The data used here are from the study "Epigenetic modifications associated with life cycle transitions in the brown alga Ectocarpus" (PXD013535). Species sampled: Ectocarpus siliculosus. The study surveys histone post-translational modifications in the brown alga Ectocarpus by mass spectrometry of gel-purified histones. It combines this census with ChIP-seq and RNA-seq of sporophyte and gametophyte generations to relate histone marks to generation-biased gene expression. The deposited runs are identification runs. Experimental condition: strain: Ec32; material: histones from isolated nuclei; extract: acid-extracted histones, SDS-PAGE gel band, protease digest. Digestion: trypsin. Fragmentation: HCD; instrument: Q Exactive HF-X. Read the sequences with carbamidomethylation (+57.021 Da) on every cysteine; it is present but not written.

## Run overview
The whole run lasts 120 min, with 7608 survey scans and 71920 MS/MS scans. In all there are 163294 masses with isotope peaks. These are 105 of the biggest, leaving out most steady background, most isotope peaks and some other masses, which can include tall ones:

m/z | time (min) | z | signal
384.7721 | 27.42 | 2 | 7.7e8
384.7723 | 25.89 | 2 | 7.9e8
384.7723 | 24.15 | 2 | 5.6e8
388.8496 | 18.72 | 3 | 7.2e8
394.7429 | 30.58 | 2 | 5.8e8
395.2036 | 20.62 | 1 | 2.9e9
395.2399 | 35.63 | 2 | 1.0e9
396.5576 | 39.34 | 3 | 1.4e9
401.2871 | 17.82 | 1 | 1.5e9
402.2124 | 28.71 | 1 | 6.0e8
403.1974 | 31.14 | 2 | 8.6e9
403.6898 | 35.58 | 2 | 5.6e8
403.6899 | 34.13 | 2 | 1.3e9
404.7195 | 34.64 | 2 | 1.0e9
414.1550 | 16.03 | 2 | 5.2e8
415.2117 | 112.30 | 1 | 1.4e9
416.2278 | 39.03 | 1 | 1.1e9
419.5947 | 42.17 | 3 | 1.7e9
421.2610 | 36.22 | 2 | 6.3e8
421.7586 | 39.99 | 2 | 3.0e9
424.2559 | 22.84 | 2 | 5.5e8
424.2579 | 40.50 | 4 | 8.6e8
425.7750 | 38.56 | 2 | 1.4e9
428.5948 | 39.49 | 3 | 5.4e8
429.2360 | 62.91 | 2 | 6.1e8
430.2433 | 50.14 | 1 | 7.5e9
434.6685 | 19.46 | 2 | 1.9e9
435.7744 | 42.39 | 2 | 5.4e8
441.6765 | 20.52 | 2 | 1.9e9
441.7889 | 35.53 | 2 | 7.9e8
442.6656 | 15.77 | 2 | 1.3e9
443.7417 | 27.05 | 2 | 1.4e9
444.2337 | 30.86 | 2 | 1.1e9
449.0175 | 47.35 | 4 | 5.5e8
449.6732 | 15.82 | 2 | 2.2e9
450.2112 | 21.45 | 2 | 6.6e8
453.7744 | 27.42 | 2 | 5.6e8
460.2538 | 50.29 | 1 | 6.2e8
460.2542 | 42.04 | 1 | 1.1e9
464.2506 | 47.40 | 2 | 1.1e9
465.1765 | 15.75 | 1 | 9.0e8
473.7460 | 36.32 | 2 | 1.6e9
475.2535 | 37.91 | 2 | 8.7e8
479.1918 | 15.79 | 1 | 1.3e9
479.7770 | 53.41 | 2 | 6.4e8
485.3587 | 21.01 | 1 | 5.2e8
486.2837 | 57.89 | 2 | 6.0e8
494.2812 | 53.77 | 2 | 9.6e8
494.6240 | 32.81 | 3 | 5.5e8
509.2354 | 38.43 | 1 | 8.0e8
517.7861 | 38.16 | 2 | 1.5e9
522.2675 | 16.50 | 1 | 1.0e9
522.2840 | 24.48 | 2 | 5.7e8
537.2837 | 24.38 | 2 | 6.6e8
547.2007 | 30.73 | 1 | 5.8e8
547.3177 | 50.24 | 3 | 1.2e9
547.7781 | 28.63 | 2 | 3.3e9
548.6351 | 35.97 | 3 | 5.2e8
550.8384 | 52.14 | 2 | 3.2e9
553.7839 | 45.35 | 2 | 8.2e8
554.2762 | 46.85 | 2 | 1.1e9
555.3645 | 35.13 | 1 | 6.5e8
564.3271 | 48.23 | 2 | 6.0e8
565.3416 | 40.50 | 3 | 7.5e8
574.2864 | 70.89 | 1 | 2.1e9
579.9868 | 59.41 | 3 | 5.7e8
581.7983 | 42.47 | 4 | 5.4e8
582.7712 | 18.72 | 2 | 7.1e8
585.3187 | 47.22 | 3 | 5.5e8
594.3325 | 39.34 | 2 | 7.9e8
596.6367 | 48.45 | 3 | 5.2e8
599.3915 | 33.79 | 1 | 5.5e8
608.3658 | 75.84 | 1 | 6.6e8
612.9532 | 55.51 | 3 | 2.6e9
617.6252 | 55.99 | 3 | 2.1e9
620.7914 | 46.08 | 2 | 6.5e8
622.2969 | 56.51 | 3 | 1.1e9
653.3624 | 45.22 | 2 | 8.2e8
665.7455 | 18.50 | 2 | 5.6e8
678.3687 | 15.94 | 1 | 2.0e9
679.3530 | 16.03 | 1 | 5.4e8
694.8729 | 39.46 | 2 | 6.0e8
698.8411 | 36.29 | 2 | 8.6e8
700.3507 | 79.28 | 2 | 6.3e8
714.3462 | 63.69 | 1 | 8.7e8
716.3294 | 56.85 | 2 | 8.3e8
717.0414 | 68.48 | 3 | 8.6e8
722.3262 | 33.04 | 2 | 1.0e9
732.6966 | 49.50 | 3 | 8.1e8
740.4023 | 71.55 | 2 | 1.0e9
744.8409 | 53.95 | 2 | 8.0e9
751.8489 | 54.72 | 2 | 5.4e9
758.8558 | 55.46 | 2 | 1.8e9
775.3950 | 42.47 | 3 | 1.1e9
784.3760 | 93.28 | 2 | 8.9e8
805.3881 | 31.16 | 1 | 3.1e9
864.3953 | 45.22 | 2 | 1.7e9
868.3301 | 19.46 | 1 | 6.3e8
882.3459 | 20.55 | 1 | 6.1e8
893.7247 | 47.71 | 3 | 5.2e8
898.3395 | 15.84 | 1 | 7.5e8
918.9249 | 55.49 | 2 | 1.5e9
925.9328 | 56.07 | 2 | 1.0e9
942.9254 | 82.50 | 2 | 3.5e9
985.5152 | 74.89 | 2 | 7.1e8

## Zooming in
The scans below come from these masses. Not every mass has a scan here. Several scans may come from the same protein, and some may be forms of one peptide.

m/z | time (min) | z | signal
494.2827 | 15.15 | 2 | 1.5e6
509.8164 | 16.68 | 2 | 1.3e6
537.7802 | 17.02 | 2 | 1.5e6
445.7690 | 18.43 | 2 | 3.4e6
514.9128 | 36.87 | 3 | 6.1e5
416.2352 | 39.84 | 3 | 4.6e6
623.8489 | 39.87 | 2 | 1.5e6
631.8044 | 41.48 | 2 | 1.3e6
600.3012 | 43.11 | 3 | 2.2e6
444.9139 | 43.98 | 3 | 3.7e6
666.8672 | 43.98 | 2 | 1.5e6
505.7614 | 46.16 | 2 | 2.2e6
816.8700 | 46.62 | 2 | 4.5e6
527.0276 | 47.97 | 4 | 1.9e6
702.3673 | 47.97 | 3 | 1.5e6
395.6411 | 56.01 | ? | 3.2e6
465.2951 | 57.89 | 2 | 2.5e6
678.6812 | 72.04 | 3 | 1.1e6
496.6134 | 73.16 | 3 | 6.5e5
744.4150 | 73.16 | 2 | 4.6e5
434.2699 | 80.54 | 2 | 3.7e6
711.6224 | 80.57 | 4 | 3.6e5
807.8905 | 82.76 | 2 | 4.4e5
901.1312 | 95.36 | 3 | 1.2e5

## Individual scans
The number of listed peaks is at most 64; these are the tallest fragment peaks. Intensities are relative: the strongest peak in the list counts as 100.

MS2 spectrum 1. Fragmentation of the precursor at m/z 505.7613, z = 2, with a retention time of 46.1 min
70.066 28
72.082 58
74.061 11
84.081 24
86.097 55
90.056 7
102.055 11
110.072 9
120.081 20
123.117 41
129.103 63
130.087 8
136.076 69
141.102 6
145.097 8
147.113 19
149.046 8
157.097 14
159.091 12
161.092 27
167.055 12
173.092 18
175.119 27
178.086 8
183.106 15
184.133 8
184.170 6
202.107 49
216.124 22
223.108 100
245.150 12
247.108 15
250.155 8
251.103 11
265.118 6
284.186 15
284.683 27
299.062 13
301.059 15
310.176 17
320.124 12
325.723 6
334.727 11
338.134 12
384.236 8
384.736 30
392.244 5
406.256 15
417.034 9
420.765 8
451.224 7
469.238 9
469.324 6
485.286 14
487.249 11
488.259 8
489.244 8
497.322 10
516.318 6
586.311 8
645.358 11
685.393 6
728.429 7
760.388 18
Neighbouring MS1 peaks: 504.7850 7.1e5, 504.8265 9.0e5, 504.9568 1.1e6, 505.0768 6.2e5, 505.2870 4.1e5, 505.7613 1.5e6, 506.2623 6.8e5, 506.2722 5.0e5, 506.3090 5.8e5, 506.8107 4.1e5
Candidate: VGATSAVYTAA 70%
Source protein: Histone H2A (Esi_0306_0031, D7FWI4), if the peptide is right
Fragment assignments:
72.08: V immonium
74.06: T immonium
90.06: y1
129.10: a2
136.08: Y immonium
157.10: b2
161.09: y2
469.24: b6-18
487.25: b6
586.31: b7

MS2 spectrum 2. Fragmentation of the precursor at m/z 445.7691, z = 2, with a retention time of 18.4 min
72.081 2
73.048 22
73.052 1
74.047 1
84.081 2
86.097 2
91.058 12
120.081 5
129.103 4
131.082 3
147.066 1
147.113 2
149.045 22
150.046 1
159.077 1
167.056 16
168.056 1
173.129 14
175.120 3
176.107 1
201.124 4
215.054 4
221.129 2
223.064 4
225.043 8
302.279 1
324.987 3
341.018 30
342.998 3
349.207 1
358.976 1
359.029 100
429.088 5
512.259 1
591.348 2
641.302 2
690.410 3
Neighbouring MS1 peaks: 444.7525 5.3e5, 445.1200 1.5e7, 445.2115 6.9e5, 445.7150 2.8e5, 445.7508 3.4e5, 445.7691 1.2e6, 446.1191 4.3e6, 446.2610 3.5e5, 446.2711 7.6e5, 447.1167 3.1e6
Candidate: SLVNKTTK 90%
Source protein: Histone H2A (Esi_0306_0031, D7FWI4)
Fragment assignments:
72.08: V immonium
84.08: K-17 immonium
86.10: L/I immonium
129.10: y1-18
147.11: y1
173.13: a2
201.12: b2
349.21: y3
591.35: y5
690.41: y6

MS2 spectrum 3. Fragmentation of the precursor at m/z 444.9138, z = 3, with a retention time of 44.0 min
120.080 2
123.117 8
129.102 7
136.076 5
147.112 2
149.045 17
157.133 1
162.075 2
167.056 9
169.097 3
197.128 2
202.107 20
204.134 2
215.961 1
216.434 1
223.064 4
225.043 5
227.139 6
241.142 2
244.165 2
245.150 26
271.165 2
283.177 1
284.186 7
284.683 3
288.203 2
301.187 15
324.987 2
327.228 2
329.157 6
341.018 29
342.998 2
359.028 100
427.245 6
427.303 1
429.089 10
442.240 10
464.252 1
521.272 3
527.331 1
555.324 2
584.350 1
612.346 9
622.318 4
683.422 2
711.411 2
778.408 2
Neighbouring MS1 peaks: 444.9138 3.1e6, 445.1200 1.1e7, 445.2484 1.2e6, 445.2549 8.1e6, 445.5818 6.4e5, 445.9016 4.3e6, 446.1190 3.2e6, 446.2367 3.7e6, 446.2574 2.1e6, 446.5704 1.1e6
Candidate: RGDLIGVTGYPGK 99%
Source protein: Lysine--tRNA ligase (Esi_0392_0007, D8LM77)
Fragment assignments:
129.10: y1-18
136.08: Y immonium
147.11: y1
204.13: y2
283.18: y3-18
301.19: y3
329.16: b3
442.24: b4
464.25: y4
521.27: y5
527.33: a5
555.32: b5
584.35: a6
612.35: b6
622.32: y6
683.42: a7
711.41: b7
778.41: y8

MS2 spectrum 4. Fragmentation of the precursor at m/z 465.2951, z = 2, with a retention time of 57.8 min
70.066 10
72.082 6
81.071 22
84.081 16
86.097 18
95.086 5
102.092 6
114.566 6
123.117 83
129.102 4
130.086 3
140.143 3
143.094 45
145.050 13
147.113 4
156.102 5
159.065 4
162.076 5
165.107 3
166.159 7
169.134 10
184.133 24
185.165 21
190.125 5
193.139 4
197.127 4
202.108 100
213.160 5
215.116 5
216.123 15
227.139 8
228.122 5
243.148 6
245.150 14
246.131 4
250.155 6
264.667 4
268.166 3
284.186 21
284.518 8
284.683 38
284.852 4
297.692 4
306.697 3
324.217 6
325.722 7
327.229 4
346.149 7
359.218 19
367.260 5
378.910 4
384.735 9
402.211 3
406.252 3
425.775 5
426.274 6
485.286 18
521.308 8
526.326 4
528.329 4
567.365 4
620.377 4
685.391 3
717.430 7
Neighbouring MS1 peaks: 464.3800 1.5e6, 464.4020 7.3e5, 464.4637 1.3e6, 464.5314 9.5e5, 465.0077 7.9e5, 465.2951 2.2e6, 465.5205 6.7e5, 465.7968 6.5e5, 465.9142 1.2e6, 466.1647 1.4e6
Candidate: LVPVAFGVK 90%
Source protein: Lysine--tRNA ligase (Esi_0392_0007, D8LM77)
Fragment assignments:
70.07: P immonium
72.08: V immonium
84.08: K-17 immonium
86.10: L/I immonium
129.10: y1-18
130.09: y1-17
147.11: y1
185.17: a2
213.16: b2
359.22: y7^2
521.31: y5
620.38: y6
717.43: y7

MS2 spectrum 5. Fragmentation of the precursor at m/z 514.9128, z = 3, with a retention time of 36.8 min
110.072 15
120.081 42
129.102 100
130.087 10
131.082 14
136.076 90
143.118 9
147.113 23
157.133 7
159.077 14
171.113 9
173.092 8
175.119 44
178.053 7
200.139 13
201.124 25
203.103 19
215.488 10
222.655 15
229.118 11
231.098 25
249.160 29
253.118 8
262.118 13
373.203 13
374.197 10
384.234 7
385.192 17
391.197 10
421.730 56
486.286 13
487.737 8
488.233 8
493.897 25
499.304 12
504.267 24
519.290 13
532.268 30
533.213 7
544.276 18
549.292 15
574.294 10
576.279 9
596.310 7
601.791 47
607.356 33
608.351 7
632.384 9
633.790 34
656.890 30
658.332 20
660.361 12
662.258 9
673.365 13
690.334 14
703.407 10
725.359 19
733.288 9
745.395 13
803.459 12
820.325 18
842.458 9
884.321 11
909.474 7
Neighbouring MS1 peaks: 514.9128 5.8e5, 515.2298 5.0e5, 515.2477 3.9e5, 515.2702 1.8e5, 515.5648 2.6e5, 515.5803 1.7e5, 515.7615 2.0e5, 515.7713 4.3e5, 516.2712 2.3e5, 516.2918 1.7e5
Candidate: YLDLM[Oxidation]TNDETRR 90%
Source protein: Lysine--tRNA ligase (Esi_0392_0007, D8LM77)
Fragment assignments:
136.08: Y immonium
175.12: y1
249.16: a2
544.28: y4-17
576.28: y9^2
601.79: y10-64^2
633.79: y10^2
658.33: y5-18
690.33: y11^2

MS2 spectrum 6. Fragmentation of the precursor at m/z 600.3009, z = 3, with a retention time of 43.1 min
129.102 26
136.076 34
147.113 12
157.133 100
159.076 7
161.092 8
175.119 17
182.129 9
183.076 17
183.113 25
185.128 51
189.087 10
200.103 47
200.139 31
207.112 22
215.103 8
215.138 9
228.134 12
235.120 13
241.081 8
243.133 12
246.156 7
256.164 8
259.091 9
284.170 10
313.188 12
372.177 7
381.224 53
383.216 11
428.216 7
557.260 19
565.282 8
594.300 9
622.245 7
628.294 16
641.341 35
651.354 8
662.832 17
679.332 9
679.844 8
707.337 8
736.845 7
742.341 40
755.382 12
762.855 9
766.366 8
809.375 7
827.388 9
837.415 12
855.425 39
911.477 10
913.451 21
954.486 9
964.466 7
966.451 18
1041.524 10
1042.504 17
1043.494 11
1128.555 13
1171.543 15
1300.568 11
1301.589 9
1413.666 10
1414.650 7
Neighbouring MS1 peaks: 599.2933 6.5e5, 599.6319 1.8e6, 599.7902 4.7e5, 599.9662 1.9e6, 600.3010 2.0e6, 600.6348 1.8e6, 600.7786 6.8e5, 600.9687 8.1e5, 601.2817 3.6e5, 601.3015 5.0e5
Candidate: AIAQLEEEGTNPYPHK isolated at M+2 99%
Source protein: Lysine--tRNA ligase (Esi_0392_0007, D8LM77)
Fragment assignments:
129.10: y1-18
136.08: Y immonium
147.11: y1
157.13: a2
185.13: b2
256.16: b3
284.17: y2
313.19: internal IAQ
372.18: internal LEE
381.22: y3
641.34: y5
707.34: y12^2
762.86: y13-17^2
913.45: y8
1042.50: b10
1171.54: y10
1300.57: y11
1413.67: y12

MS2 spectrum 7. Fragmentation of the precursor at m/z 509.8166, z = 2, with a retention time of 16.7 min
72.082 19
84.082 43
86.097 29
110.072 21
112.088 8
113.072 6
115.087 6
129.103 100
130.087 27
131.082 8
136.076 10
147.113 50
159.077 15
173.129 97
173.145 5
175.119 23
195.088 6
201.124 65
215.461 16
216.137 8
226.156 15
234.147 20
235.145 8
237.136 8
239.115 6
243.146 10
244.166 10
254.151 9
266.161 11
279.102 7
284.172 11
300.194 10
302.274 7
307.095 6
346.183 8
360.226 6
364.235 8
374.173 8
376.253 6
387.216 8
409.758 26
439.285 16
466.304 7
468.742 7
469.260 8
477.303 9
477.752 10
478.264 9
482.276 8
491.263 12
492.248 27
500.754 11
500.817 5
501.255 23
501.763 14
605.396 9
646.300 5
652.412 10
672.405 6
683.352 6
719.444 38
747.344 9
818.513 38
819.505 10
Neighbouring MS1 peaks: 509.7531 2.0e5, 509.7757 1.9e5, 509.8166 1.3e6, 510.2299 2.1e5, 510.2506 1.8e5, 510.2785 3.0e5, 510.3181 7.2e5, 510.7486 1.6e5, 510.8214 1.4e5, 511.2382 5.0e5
Relative to scan 2, this peptide measures about 128.10 Da heavier. Recurring here: that scan's b2 and y1. Shifted by that mass: scan 2's y3 to 477.30 (y4 here), y5 to 719.44 (y6 here), y6 to 818.51 (y7 here).
Candidate: SLVNKTTKK 99%
Source protein: Histone H2A (Esi_0306_0031, D7FWI4)
Fragment assignments:
72.08: V immonium
84.08: K-17 immonium
86.10: L/I immonium
129.10: y1-18
130.09: y1-17
147.11: y1
173.13: a2
201.12: b2
243.15: internal NK
300.19: b3
360.23: y6^2
376.25: y3
409.76: y7^2
466.30: y8^2
477.30: y4
500.82: precursor-18^2
605.40: y5
719.44: y6
818.51: y7

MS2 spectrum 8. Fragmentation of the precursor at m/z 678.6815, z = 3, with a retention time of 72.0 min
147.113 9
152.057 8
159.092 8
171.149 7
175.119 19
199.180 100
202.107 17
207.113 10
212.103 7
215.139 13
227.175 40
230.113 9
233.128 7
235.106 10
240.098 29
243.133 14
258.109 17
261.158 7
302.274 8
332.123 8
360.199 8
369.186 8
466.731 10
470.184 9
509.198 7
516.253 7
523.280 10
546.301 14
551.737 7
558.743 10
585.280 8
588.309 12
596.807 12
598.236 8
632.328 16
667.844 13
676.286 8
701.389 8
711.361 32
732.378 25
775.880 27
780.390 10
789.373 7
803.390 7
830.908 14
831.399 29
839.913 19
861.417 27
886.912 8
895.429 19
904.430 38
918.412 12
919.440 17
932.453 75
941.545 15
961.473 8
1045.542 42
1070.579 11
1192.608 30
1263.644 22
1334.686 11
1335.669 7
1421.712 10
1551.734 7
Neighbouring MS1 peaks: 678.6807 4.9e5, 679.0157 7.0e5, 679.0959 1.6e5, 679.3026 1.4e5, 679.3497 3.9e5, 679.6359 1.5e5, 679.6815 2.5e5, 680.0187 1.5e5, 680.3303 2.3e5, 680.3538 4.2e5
Candidate: LLEQESAAFIAEWNKER 99%
Source protein: EF-hand domain-containing protein (Esi_0211_0003, D7FR63)
Fragment assignments:
159.09: W immonium
175.12: y1
199.18: a2
212.10: internal SAA-18
215.14: internal LE-28
227.18: b2
230.11: internal SAA
240.10: internal EQ-18
243.13: internal LE
258.11: internal EQ
261.16: internal FI
466.73: y7^2
523.28: y8^2
546.30: y4
596.81: y9^2
632.33: y10^2
667.84: y11^2
711.36: y12^2
732.38: y5
775.88: y13^2
830.91: y14-18^2
831.40: y14-17^2
839.91: y14^2
861.42: y6
895.43: y15-18^2
904.43: y15^2
932.45: y7
1045.54: y8
1192.61: y9
1263.64: y10
1334.69: y11
1421.71: y12

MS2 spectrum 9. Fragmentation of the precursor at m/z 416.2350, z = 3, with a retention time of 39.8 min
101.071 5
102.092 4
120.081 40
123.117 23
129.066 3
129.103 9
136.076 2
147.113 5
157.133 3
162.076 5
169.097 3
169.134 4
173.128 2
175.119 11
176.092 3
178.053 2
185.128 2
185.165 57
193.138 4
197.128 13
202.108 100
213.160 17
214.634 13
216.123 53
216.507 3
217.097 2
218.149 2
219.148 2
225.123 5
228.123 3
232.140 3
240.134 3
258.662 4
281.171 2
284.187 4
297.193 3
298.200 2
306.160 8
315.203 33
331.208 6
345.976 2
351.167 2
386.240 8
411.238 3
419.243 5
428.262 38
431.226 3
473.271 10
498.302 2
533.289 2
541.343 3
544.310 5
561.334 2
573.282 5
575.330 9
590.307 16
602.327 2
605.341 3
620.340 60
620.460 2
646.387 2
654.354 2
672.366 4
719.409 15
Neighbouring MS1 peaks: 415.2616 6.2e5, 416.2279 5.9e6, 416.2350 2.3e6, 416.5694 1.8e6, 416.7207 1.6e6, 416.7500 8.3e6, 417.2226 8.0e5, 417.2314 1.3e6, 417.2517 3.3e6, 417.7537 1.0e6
Candidate: SSKAGLQFPVGR 99%
Source protein: Histone H2A (Esi_0306_0031, D7FWI4)
Fragment assignments:
101.07: Q immonium
120.08: F immonium
175.12: y1
214.63: y4^2
232.14: y2
331.21: y3
411.24: y4-17
428.26: y4
431.23: b5
544.31: b6
575.33: y5
654.35: b7-18
672.37: b7
Further peaks fit a co-eluting peptide: IVFSAPAK (2+), giving y1 147.11, b2 213.16, y2 218.15, y3 315.20, y4 386.24, y5 473.27, y6 620.34, y7 719.41

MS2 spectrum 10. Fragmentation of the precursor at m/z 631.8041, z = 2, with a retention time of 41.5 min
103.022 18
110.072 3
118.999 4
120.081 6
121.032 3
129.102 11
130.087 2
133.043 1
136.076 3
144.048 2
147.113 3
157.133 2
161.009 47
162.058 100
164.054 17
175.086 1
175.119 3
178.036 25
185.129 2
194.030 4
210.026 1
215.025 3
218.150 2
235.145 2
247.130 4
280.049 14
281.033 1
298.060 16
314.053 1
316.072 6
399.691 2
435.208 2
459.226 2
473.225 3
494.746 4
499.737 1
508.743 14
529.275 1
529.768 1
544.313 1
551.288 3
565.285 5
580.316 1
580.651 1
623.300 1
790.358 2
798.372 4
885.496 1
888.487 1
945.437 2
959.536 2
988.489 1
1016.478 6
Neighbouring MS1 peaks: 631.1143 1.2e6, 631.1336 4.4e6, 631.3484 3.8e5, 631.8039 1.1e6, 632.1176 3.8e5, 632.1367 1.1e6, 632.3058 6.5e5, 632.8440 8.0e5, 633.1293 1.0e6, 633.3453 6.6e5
Candidate: unidentified

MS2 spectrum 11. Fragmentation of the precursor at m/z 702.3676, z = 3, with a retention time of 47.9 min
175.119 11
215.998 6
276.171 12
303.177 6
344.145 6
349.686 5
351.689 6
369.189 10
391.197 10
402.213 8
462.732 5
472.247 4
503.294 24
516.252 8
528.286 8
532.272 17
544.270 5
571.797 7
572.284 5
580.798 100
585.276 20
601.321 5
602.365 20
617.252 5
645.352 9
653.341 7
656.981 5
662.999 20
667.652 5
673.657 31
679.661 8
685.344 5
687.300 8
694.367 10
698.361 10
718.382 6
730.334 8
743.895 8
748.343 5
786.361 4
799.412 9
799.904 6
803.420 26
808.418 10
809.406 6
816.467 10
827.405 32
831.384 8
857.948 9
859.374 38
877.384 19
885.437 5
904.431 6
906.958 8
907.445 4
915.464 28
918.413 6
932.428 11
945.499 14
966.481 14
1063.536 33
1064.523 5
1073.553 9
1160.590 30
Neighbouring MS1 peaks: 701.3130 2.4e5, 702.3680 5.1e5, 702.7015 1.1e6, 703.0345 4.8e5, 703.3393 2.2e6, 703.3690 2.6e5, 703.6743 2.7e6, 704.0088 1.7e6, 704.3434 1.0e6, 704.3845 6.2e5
Candidate: FKDVEVGEKQEDVVSLAGR 99%
Source protein: Lysine--tRNA ligase (Esi_0392_0007, D8LM77)
Fragment assignments:
175.12: y1
276.17: b2
303.18: y3
344.15: internal DVE
391.20: b3
472.25: b4-18
503.29: y5
528.29: y10-18^2
571.80: b10-18^2
572.28: b10-17^2
580.80: b10^2
601.32: y11^2
602.37: y6
653.34: y18^3
685.34: y13-18^2
694.37: y13^2
718.38: b6
743.90: y14^2
799.41: y15-18^2
799.90: y15-17^2
808.42: y15^2
816.47: y8
857.95: y16^2
904.43: b8
906.96: y17-17^2
915.46: y17^2
945.50: y9
1073.55: y10
1160.59: b10

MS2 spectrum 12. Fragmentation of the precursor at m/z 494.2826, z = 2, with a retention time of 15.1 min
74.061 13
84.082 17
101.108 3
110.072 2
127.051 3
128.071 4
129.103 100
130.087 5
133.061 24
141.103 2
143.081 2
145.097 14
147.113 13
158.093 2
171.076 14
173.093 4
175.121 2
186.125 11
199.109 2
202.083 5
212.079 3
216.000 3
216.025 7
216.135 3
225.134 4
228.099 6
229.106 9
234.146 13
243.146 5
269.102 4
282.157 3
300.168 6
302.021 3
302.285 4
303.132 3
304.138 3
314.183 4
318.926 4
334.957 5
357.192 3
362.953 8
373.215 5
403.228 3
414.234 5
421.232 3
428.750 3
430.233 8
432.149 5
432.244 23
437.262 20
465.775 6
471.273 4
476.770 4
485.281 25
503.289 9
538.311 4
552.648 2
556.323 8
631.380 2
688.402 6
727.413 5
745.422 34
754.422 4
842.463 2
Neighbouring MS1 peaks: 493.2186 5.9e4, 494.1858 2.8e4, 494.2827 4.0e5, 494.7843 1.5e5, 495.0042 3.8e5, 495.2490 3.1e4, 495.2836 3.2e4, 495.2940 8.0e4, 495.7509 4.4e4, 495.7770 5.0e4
Candidate: GGKGGKAPTSK 99%
Source protein: Histone H2A (Esi_0306_0031, D7FWI4)
Fragment assignments:
74.06: T immonium
84.08: K-17 immonium
101.11: K immonium
129.10: y1-18
130.09: y1-17
147.11: y1
186.13: internal GK
199.11: internal PT
216.14: y2-18
225.13: b3-18
234.15: y2
243.15: b3
282.16: b4-18
300.17: b4
314.18: internal GGKA
357.19: b5
373.22: y8^2
414.23: y4-18
421.23: b10^2
428.75: y9-17^2
432.24: y4
437.26: y9^2
465.78: y10^2
485.28: b6
503.29: y5
538.31: b7-18
556.32: b7
631.38: y6
688.40: y7
727.41: y8-18
745.42: y8
754.42: b9

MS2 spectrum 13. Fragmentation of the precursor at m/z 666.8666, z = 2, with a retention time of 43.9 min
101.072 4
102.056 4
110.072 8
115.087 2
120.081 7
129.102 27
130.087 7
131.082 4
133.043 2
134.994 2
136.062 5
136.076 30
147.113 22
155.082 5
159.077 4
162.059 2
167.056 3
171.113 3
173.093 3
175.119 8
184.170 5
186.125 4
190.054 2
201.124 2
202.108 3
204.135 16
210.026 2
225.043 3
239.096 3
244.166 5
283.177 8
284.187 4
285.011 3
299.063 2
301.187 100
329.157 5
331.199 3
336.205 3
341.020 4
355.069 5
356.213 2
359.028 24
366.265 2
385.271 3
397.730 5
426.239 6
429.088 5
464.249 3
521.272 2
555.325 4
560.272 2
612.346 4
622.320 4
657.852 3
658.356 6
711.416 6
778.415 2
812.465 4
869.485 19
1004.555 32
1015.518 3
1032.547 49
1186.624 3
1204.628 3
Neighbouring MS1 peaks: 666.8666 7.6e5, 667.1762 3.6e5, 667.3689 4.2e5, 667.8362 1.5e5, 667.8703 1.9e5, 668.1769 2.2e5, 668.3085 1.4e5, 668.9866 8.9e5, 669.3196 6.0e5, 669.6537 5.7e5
The same neutral mass as scan 3, at another charge and at about the same time. Recurring here: scan 3's b7, y1, y2, y3, y4, y5, y6 and y8.
Candidate: RGDLIGVTGYPGK 99%
Source protein: Lysine--tRNA ligase (Esi_0392_0007, D8LM77)
Fragment assignments:
129.10: y1-18
130.09: y1-17
131.08: internal TG-28
136.08: Y immonium
147.11: y1
155.08: internal PG
159.08: internal TG
171.11: internal IG
186.13: y2-18
201.12: internal VT
204.14: y2
283.18: y3-18
301.19: y3
329.16: b3
356.21: b7^2
397.73: b8-18^2
426.24: b9-18^2
464.25: y4
521.27: y5
555.33: b5
612.35: b6
622.32: y6
658.36: precursor-17^2
711.42: b7
778.42: y8
812.47: b8
869.49: b9
1004.56: a10
1015.52: b10-17
1032.55: b10
1186.62: b12

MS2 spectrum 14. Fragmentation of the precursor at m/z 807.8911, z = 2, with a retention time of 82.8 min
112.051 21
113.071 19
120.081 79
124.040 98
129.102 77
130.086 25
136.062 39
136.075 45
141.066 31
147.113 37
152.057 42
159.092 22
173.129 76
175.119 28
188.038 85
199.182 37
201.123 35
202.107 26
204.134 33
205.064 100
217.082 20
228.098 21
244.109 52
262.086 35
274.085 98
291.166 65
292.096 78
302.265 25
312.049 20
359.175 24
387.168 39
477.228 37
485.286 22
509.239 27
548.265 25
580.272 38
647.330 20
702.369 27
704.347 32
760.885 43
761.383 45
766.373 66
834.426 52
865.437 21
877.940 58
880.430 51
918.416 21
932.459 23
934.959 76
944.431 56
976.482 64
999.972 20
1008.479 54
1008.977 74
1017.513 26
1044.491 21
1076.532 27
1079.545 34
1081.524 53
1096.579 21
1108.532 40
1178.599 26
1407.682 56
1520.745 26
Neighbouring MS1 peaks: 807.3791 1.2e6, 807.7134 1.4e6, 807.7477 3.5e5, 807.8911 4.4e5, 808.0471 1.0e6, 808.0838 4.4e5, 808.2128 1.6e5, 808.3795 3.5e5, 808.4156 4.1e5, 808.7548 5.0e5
Candidate: GWLNTVGFFSPSM[Oxidation]R 60%
Source protein: Lysine--tRNA ligase (Esi_0392_0007, D8LM77), if the peptide is right
Fragment assignments:
120.08: F immonium
159.09: W immonium
175.12: y1
244.11: b2
880.43: y8-64
944.43: y8
Further peaks fit a co-eluting peptide: GM[Oxidation]SIM[Oxidation]NSFINDVFERVAGESGK (3+), giving y1 147.11, y2 204.13, b2 205.06, y3 291.17, b3 292.10, y5 477.23, y6 548.27, y10 1079.55, y13 1407.68

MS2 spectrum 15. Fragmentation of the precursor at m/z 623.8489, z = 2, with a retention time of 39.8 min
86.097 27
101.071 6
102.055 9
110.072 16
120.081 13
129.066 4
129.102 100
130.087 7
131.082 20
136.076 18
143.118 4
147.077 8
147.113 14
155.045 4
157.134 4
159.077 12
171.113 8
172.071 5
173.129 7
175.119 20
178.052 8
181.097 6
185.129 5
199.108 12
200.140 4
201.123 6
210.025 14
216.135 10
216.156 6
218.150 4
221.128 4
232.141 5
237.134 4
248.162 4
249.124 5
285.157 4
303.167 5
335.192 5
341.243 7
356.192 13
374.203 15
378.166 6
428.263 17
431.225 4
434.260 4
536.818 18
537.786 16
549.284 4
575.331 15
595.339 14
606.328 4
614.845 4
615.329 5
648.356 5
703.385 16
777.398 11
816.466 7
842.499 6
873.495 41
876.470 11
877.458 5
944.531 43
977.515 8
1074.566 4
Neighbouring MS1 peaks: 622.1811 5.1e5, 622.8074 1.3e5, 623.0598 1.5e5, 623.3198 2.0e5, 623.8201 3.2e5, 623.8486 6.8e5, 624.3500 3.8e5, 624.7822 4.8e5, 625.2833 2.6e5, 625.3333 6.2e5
The same neutral mass as scan 9, at another charge and at about the same time. Shared peaks include that scan's b5, y1, y2, y4 and y5.
Candidate: SSKAGLQFPVGR 99%
Source protein: Histone H2A (Esi_0306_0031, D7FWI4)
Fragment assignments:
86.10: L/I immonium
101.07: Q immonium
120.08: F immonium
147.08: a2
175.12: y1
232.14: y2
285.16: b3-18
303.17: b3
356.19: b4-18
374.20: b4
428.26: y4
431.23: b5
536.82: y10^2
575.33: y5
614.85: precursor-18^2
703.39: y6
816.47: y7
873.50: y8
944.53: y9

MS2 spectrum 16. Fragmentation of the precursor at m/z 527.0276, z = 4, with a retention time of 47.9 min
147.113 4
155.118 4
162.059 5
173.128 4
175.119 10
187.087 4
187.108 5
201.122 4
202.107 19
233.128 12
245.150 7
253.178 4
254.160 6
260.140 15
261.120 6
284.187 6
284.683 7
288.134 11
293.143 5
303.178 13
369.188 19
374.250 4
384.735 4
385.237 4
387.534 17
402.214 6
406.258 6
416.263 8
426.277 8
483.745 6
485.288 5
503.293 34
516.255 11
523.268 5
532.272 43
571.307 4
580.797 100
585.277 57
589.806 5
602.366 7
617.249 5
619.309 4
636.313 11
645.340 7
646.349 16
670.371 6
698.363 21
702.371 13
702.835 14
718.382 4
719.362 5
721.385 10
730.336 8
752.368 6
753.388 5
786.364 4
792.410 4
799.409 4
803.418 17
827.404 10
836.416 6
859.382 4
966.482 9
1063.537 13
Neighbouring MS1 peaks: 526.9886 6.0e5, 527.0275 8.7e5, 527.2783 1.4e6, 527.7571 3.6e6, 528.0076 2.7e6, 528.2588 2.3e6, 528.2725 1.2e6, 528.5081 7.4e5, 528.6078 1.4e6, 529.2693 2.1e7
The same neutral mass as scan 11, at another charge and at about the same time. Recurring here: that scan's b6, b10^2, y1, y3, y5 and y6.
Candidate: FKDVEVGEKQEDVVSLAGR 99%
Source protein: Lysine--tRNA ligase (Esi_0392_0007, D8LM77)
Fragment assignments:
175.12: y1
303.18: y3
387.53: b10^3
416.26: y4
485.29: y5-18
503.29: y5
580.80: b10^2
602.37: y6
619.31: b5
636.31: b11-18^2
702.37: precursor^3
702.84: b12^2
718.38: b6
752.37: b13^2
799.41: y15-18^2
836.42: b15-18^2

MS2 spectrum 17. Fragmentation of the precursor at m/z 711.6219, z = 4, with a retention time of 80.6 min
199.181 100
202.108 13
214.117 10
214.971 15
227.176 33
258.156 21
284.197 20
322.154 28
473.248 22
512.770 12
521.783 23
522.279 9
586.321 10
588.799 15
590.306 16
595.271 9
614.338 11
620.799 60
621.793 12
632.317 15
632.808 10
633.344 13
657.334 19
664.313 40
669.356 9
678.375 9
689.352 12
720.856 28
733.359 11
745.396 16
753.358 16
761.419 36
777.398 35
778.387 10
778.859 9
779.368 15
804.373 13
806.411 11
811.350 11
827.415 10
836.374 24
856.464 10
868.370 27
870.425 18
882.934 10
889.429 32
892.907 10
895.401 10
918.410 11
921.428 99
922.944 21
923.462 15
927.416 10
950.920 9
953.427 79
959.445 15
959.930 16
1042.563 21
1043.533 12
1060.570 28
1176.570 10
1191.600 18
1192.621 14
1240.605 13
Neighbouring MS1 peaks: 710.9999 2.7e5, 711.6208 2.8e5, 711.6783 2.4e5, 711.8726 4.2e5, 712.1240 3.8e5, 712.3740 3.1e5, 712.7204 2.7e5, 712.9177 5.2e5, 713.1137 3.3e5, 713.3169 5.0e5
Candidate: KGELSVFPTTMVLLSPCLHM[Oxidation]LPNSR 90%
Source protein: Lysine--tRNA ligase (Esi_0392_0007, D8LM77)
Fragment assignments:
473.25: y4
521.78: b10-18^2
522.28: b10-17^2
586.32: y5
588.80: y10-64^2
620.80: y10^2
632.32: y11-64^2
664.31: y11^2
720.86: y12^2
733.36: y6
745.40: y13-64^2
761.42: b7
777.40: y13^2
870.43: y7
1042.56: b10-18
1043.53: b10-17
1060.57: b10
1191.60: b11
1240.61: y10

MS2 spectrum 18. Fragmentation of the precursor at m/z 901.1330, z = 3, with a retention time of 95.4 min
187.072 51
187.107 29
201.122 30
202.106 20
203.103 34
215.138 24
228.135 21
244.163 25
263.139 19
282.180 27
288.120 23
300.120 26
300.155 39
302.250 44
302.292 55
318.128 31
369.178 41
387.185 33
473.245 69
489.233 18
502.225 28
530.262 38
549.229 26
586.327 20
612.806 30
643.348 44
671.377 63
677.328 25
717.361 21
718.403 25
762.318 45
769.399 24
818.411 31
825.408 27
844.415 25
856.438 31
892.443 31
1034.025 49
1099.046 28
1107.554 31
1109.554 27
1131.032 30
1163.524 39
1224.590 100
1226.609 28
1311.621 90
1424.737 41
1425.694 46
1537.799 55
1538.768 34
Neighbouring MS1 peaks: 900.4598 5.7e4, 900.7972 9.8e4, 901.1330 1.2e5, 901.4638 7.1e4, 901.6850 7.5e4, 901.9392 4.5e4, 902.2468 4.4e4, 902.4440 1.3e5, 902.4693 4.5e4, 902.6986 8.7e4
Candidate: GELSVFPTTMVLLSPCLHMLPNSR isolated at M+2 99%
Source protein: Lysine--tRNA ligase (Esi_0392_0007, D8LM77)
Fragment assignments:
187.07: b2
187.11: internal SV
201.12: internal LS
203.10: internal TT
300.16: b3
369.18: b4-18
387.19: b4
473.25: y4
530.26: internal PTTMV
586.33: y5
612.81: y10^2
643.35: internal PTTMVL
717.36: y6
769.40: y13^2
1034.03: y18^2
1099.05: y19-17^2
1107.55: y19^2
1224.59: y10
1311.62: y11
1537.80: y13

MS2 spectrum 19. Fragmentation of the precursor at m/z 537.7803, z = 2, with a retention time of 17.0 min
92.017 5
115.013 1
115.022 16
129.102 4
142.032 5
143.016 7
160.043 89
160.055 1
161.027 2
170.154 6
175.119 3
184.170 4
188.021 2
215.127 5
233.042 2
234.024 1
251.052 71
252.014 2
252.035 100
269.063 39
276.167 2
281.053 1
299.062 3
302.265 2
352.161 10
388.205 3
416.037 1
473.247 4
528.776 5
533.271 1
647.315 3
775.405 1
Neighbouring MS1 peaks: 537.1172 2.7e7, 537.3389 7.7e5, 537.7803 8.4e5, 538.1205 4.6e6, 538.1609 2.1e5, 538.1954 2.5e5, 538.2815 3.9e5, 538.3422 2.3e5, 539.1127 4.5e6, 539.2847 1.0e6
Candidate: EGLKNQETR 90%
Source protein: Lysine--tRNA ligase (Esi_0392_0007, D8LM77)
Fragment assignments:
175.12: y1
276.17: y2
388.21: y6^2
528.78: precursor-18^2
533.27: y4
647.32: y5
775.41: y6

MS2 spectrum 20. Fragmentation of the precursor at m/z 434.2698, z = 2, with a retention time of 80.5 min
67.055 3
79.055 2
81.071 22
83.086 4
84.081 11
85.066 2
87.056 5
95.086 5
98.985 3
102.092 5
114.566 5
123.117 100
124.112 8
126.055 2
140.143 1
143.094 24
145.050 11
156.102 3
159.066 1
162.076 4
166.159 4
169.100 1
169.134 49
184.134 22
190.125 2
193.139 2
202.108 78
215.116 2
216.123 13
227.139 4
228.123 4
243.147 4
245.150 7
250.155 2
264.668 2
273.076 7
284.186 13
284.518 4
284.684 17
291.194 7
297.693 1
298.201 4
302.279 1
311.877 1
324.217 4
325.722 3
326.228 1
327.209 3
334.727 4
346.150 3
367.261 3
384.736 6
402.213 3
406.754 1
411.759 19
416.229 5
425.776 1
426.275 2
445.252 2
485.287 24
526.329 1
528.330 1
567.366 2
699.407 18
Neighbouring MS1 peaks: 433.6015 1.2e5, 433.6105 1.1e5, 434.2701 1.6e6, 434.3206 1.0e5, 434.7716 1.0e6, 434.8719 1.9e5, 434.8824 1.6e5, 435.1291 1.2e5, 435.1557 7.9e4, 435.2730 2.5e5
Candidate: unidentified

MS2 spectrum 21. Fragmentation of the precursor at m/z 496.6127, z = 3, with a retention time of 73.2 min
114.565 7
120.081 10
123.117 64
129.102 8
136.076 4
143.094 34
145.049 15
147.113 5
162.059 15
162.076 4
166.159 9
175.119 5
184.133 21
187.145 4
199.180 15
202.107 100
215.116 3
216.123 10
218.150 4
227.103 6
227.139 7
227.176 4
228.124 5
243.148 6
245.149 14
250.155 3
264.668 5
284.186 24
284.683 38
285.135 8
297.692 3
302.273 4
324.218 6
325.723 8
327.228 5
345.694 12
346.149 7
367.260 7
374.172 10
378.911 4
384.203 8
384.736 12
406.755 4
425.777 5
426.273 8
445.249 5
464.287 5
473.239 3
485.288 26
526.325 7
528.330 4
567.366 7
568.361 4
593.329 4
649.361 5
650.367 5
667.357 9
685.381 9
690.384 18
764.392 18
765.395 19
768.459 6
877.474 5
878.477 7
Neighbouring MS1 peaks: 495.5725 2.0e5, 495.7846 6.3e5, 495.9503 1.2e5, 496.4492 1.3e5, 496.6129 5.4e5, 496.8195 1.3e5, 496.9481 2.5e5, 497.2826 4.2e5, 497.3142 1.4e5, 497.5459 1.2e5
Candidate: FHVTISIPEFVAK 90%
Source protein: Lysine--tRNA ligase (Esi_0392_0007, D8LM77)
Fragment assignments:
120.08: F immonium
129.10: y1-18
147.11: y1
218.15: y2
285.14: b2
345.69: y6^2
384.20: b3
464.29: y4
593.33: y5
667.36: b6-18
690.38: y6

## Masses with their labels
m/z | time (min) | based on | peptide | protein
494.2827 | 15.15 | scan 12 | GGKGGKAPTSK | Histone H2A (D7FWI4)
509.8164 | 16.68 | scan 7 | SLVNKTTKK | Histone H2A (D7FWI4)
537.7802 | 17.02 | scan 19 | EGLKNQETR | Lysine--tRNA ligase (D8LM77)
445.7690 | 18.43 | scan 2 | SLVNKTTK | Histone H2A (D7FWI4)
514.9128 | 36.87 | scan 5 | YLDLM[Oxidation]TNDETRR | Lysine--tRNA ligase (D8LM77)
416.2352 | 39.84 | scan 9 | SSKAGLQFPVGR | Histone H2A (D7FWI4)
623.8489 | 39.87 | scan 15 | SSKAGLQFPVGR | Histone H2A (D7FWI4)
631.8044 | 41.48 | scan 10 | unlabelled | -
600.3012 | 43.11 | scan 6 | AIAQLEEEGTNPYPHK isolated at M+2 | Lysine--tRNA ligase (D8LM77)
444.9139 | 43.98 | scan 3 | RGDLIGVTGYPGK | Lysine--tRNA ligase (D8LM77)
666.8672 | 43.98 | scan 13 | RGDLIGVTGYPGK | Lysine--tRNA ligase (D8LM77)
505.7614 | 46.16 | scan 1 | VGATSAVYTAA (uncertain) | Histone H2A (D7FWI4), if the peptide is right
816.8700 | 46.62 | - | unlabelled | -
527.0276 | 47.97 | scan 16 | FKDVEVGEKQEDVVSLAGR | Lysine--tRNA ligase (D8LM77)
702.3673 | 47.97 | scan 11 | FKDVEVGEKQEDVVSLAGR | Lysine--tRNA ligase (D8LM77)
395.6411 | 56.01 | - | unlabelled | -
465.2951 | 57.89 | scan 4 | LVPVAFGVK | Lysine--tRNA ligase (D8LM77)
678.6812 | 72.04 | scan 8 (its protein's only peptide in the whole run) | LLEQESAAFIAEWNKER | EF-hand domain-containing protein (D7FR63) (rests on one peptide)
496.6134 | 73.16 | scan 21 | FHVTISIPEFVAK | Lysine--tRNA ligase (D8LM77)
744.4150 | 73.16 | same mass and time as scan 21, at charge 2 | FHVTISIPEFVAK | Lysine--tRNA ligase (D8LM77)
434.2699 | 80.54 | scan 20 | unlabelled | -
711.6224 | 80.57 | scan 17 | KGELSVFPTTMVLLSPCLHM[Oxidation]LPNSR | Lysine--tRNA ligase (D8LM77)
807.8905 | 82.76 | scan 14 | GWLNTVGFFSPSM[Oxidation]R (uncertain) | Lysine--tRNA ligase (D8LM77), if the peptide is right
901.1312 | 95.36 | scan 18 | GELSVFPTTMVLLSPCLHMLPNSR isolated at M+2 | Lysine--tRNA ligase (D8LM77)

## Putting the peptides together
- Scans 2, 7, 9, 12 and 15: 4 peptides of Histone H2A (Esi_0306_0031, D7FWI4). These scans cover residues 11-21, 28-39 and 124-132 of its 134 residues. Scan 1 may belong here too.
- Scans 3, 4, 5, 6, 11, 13, 16, 17, 18, 19 and 21: 9 peptides of Lysine--tRNA ligase (Esi_0392_0007, D8LM77). These scans cover residues 71-118, 165-177, 180-213, 218-229 and 801-809 of its 849 residues. Scan 14 may belong here too.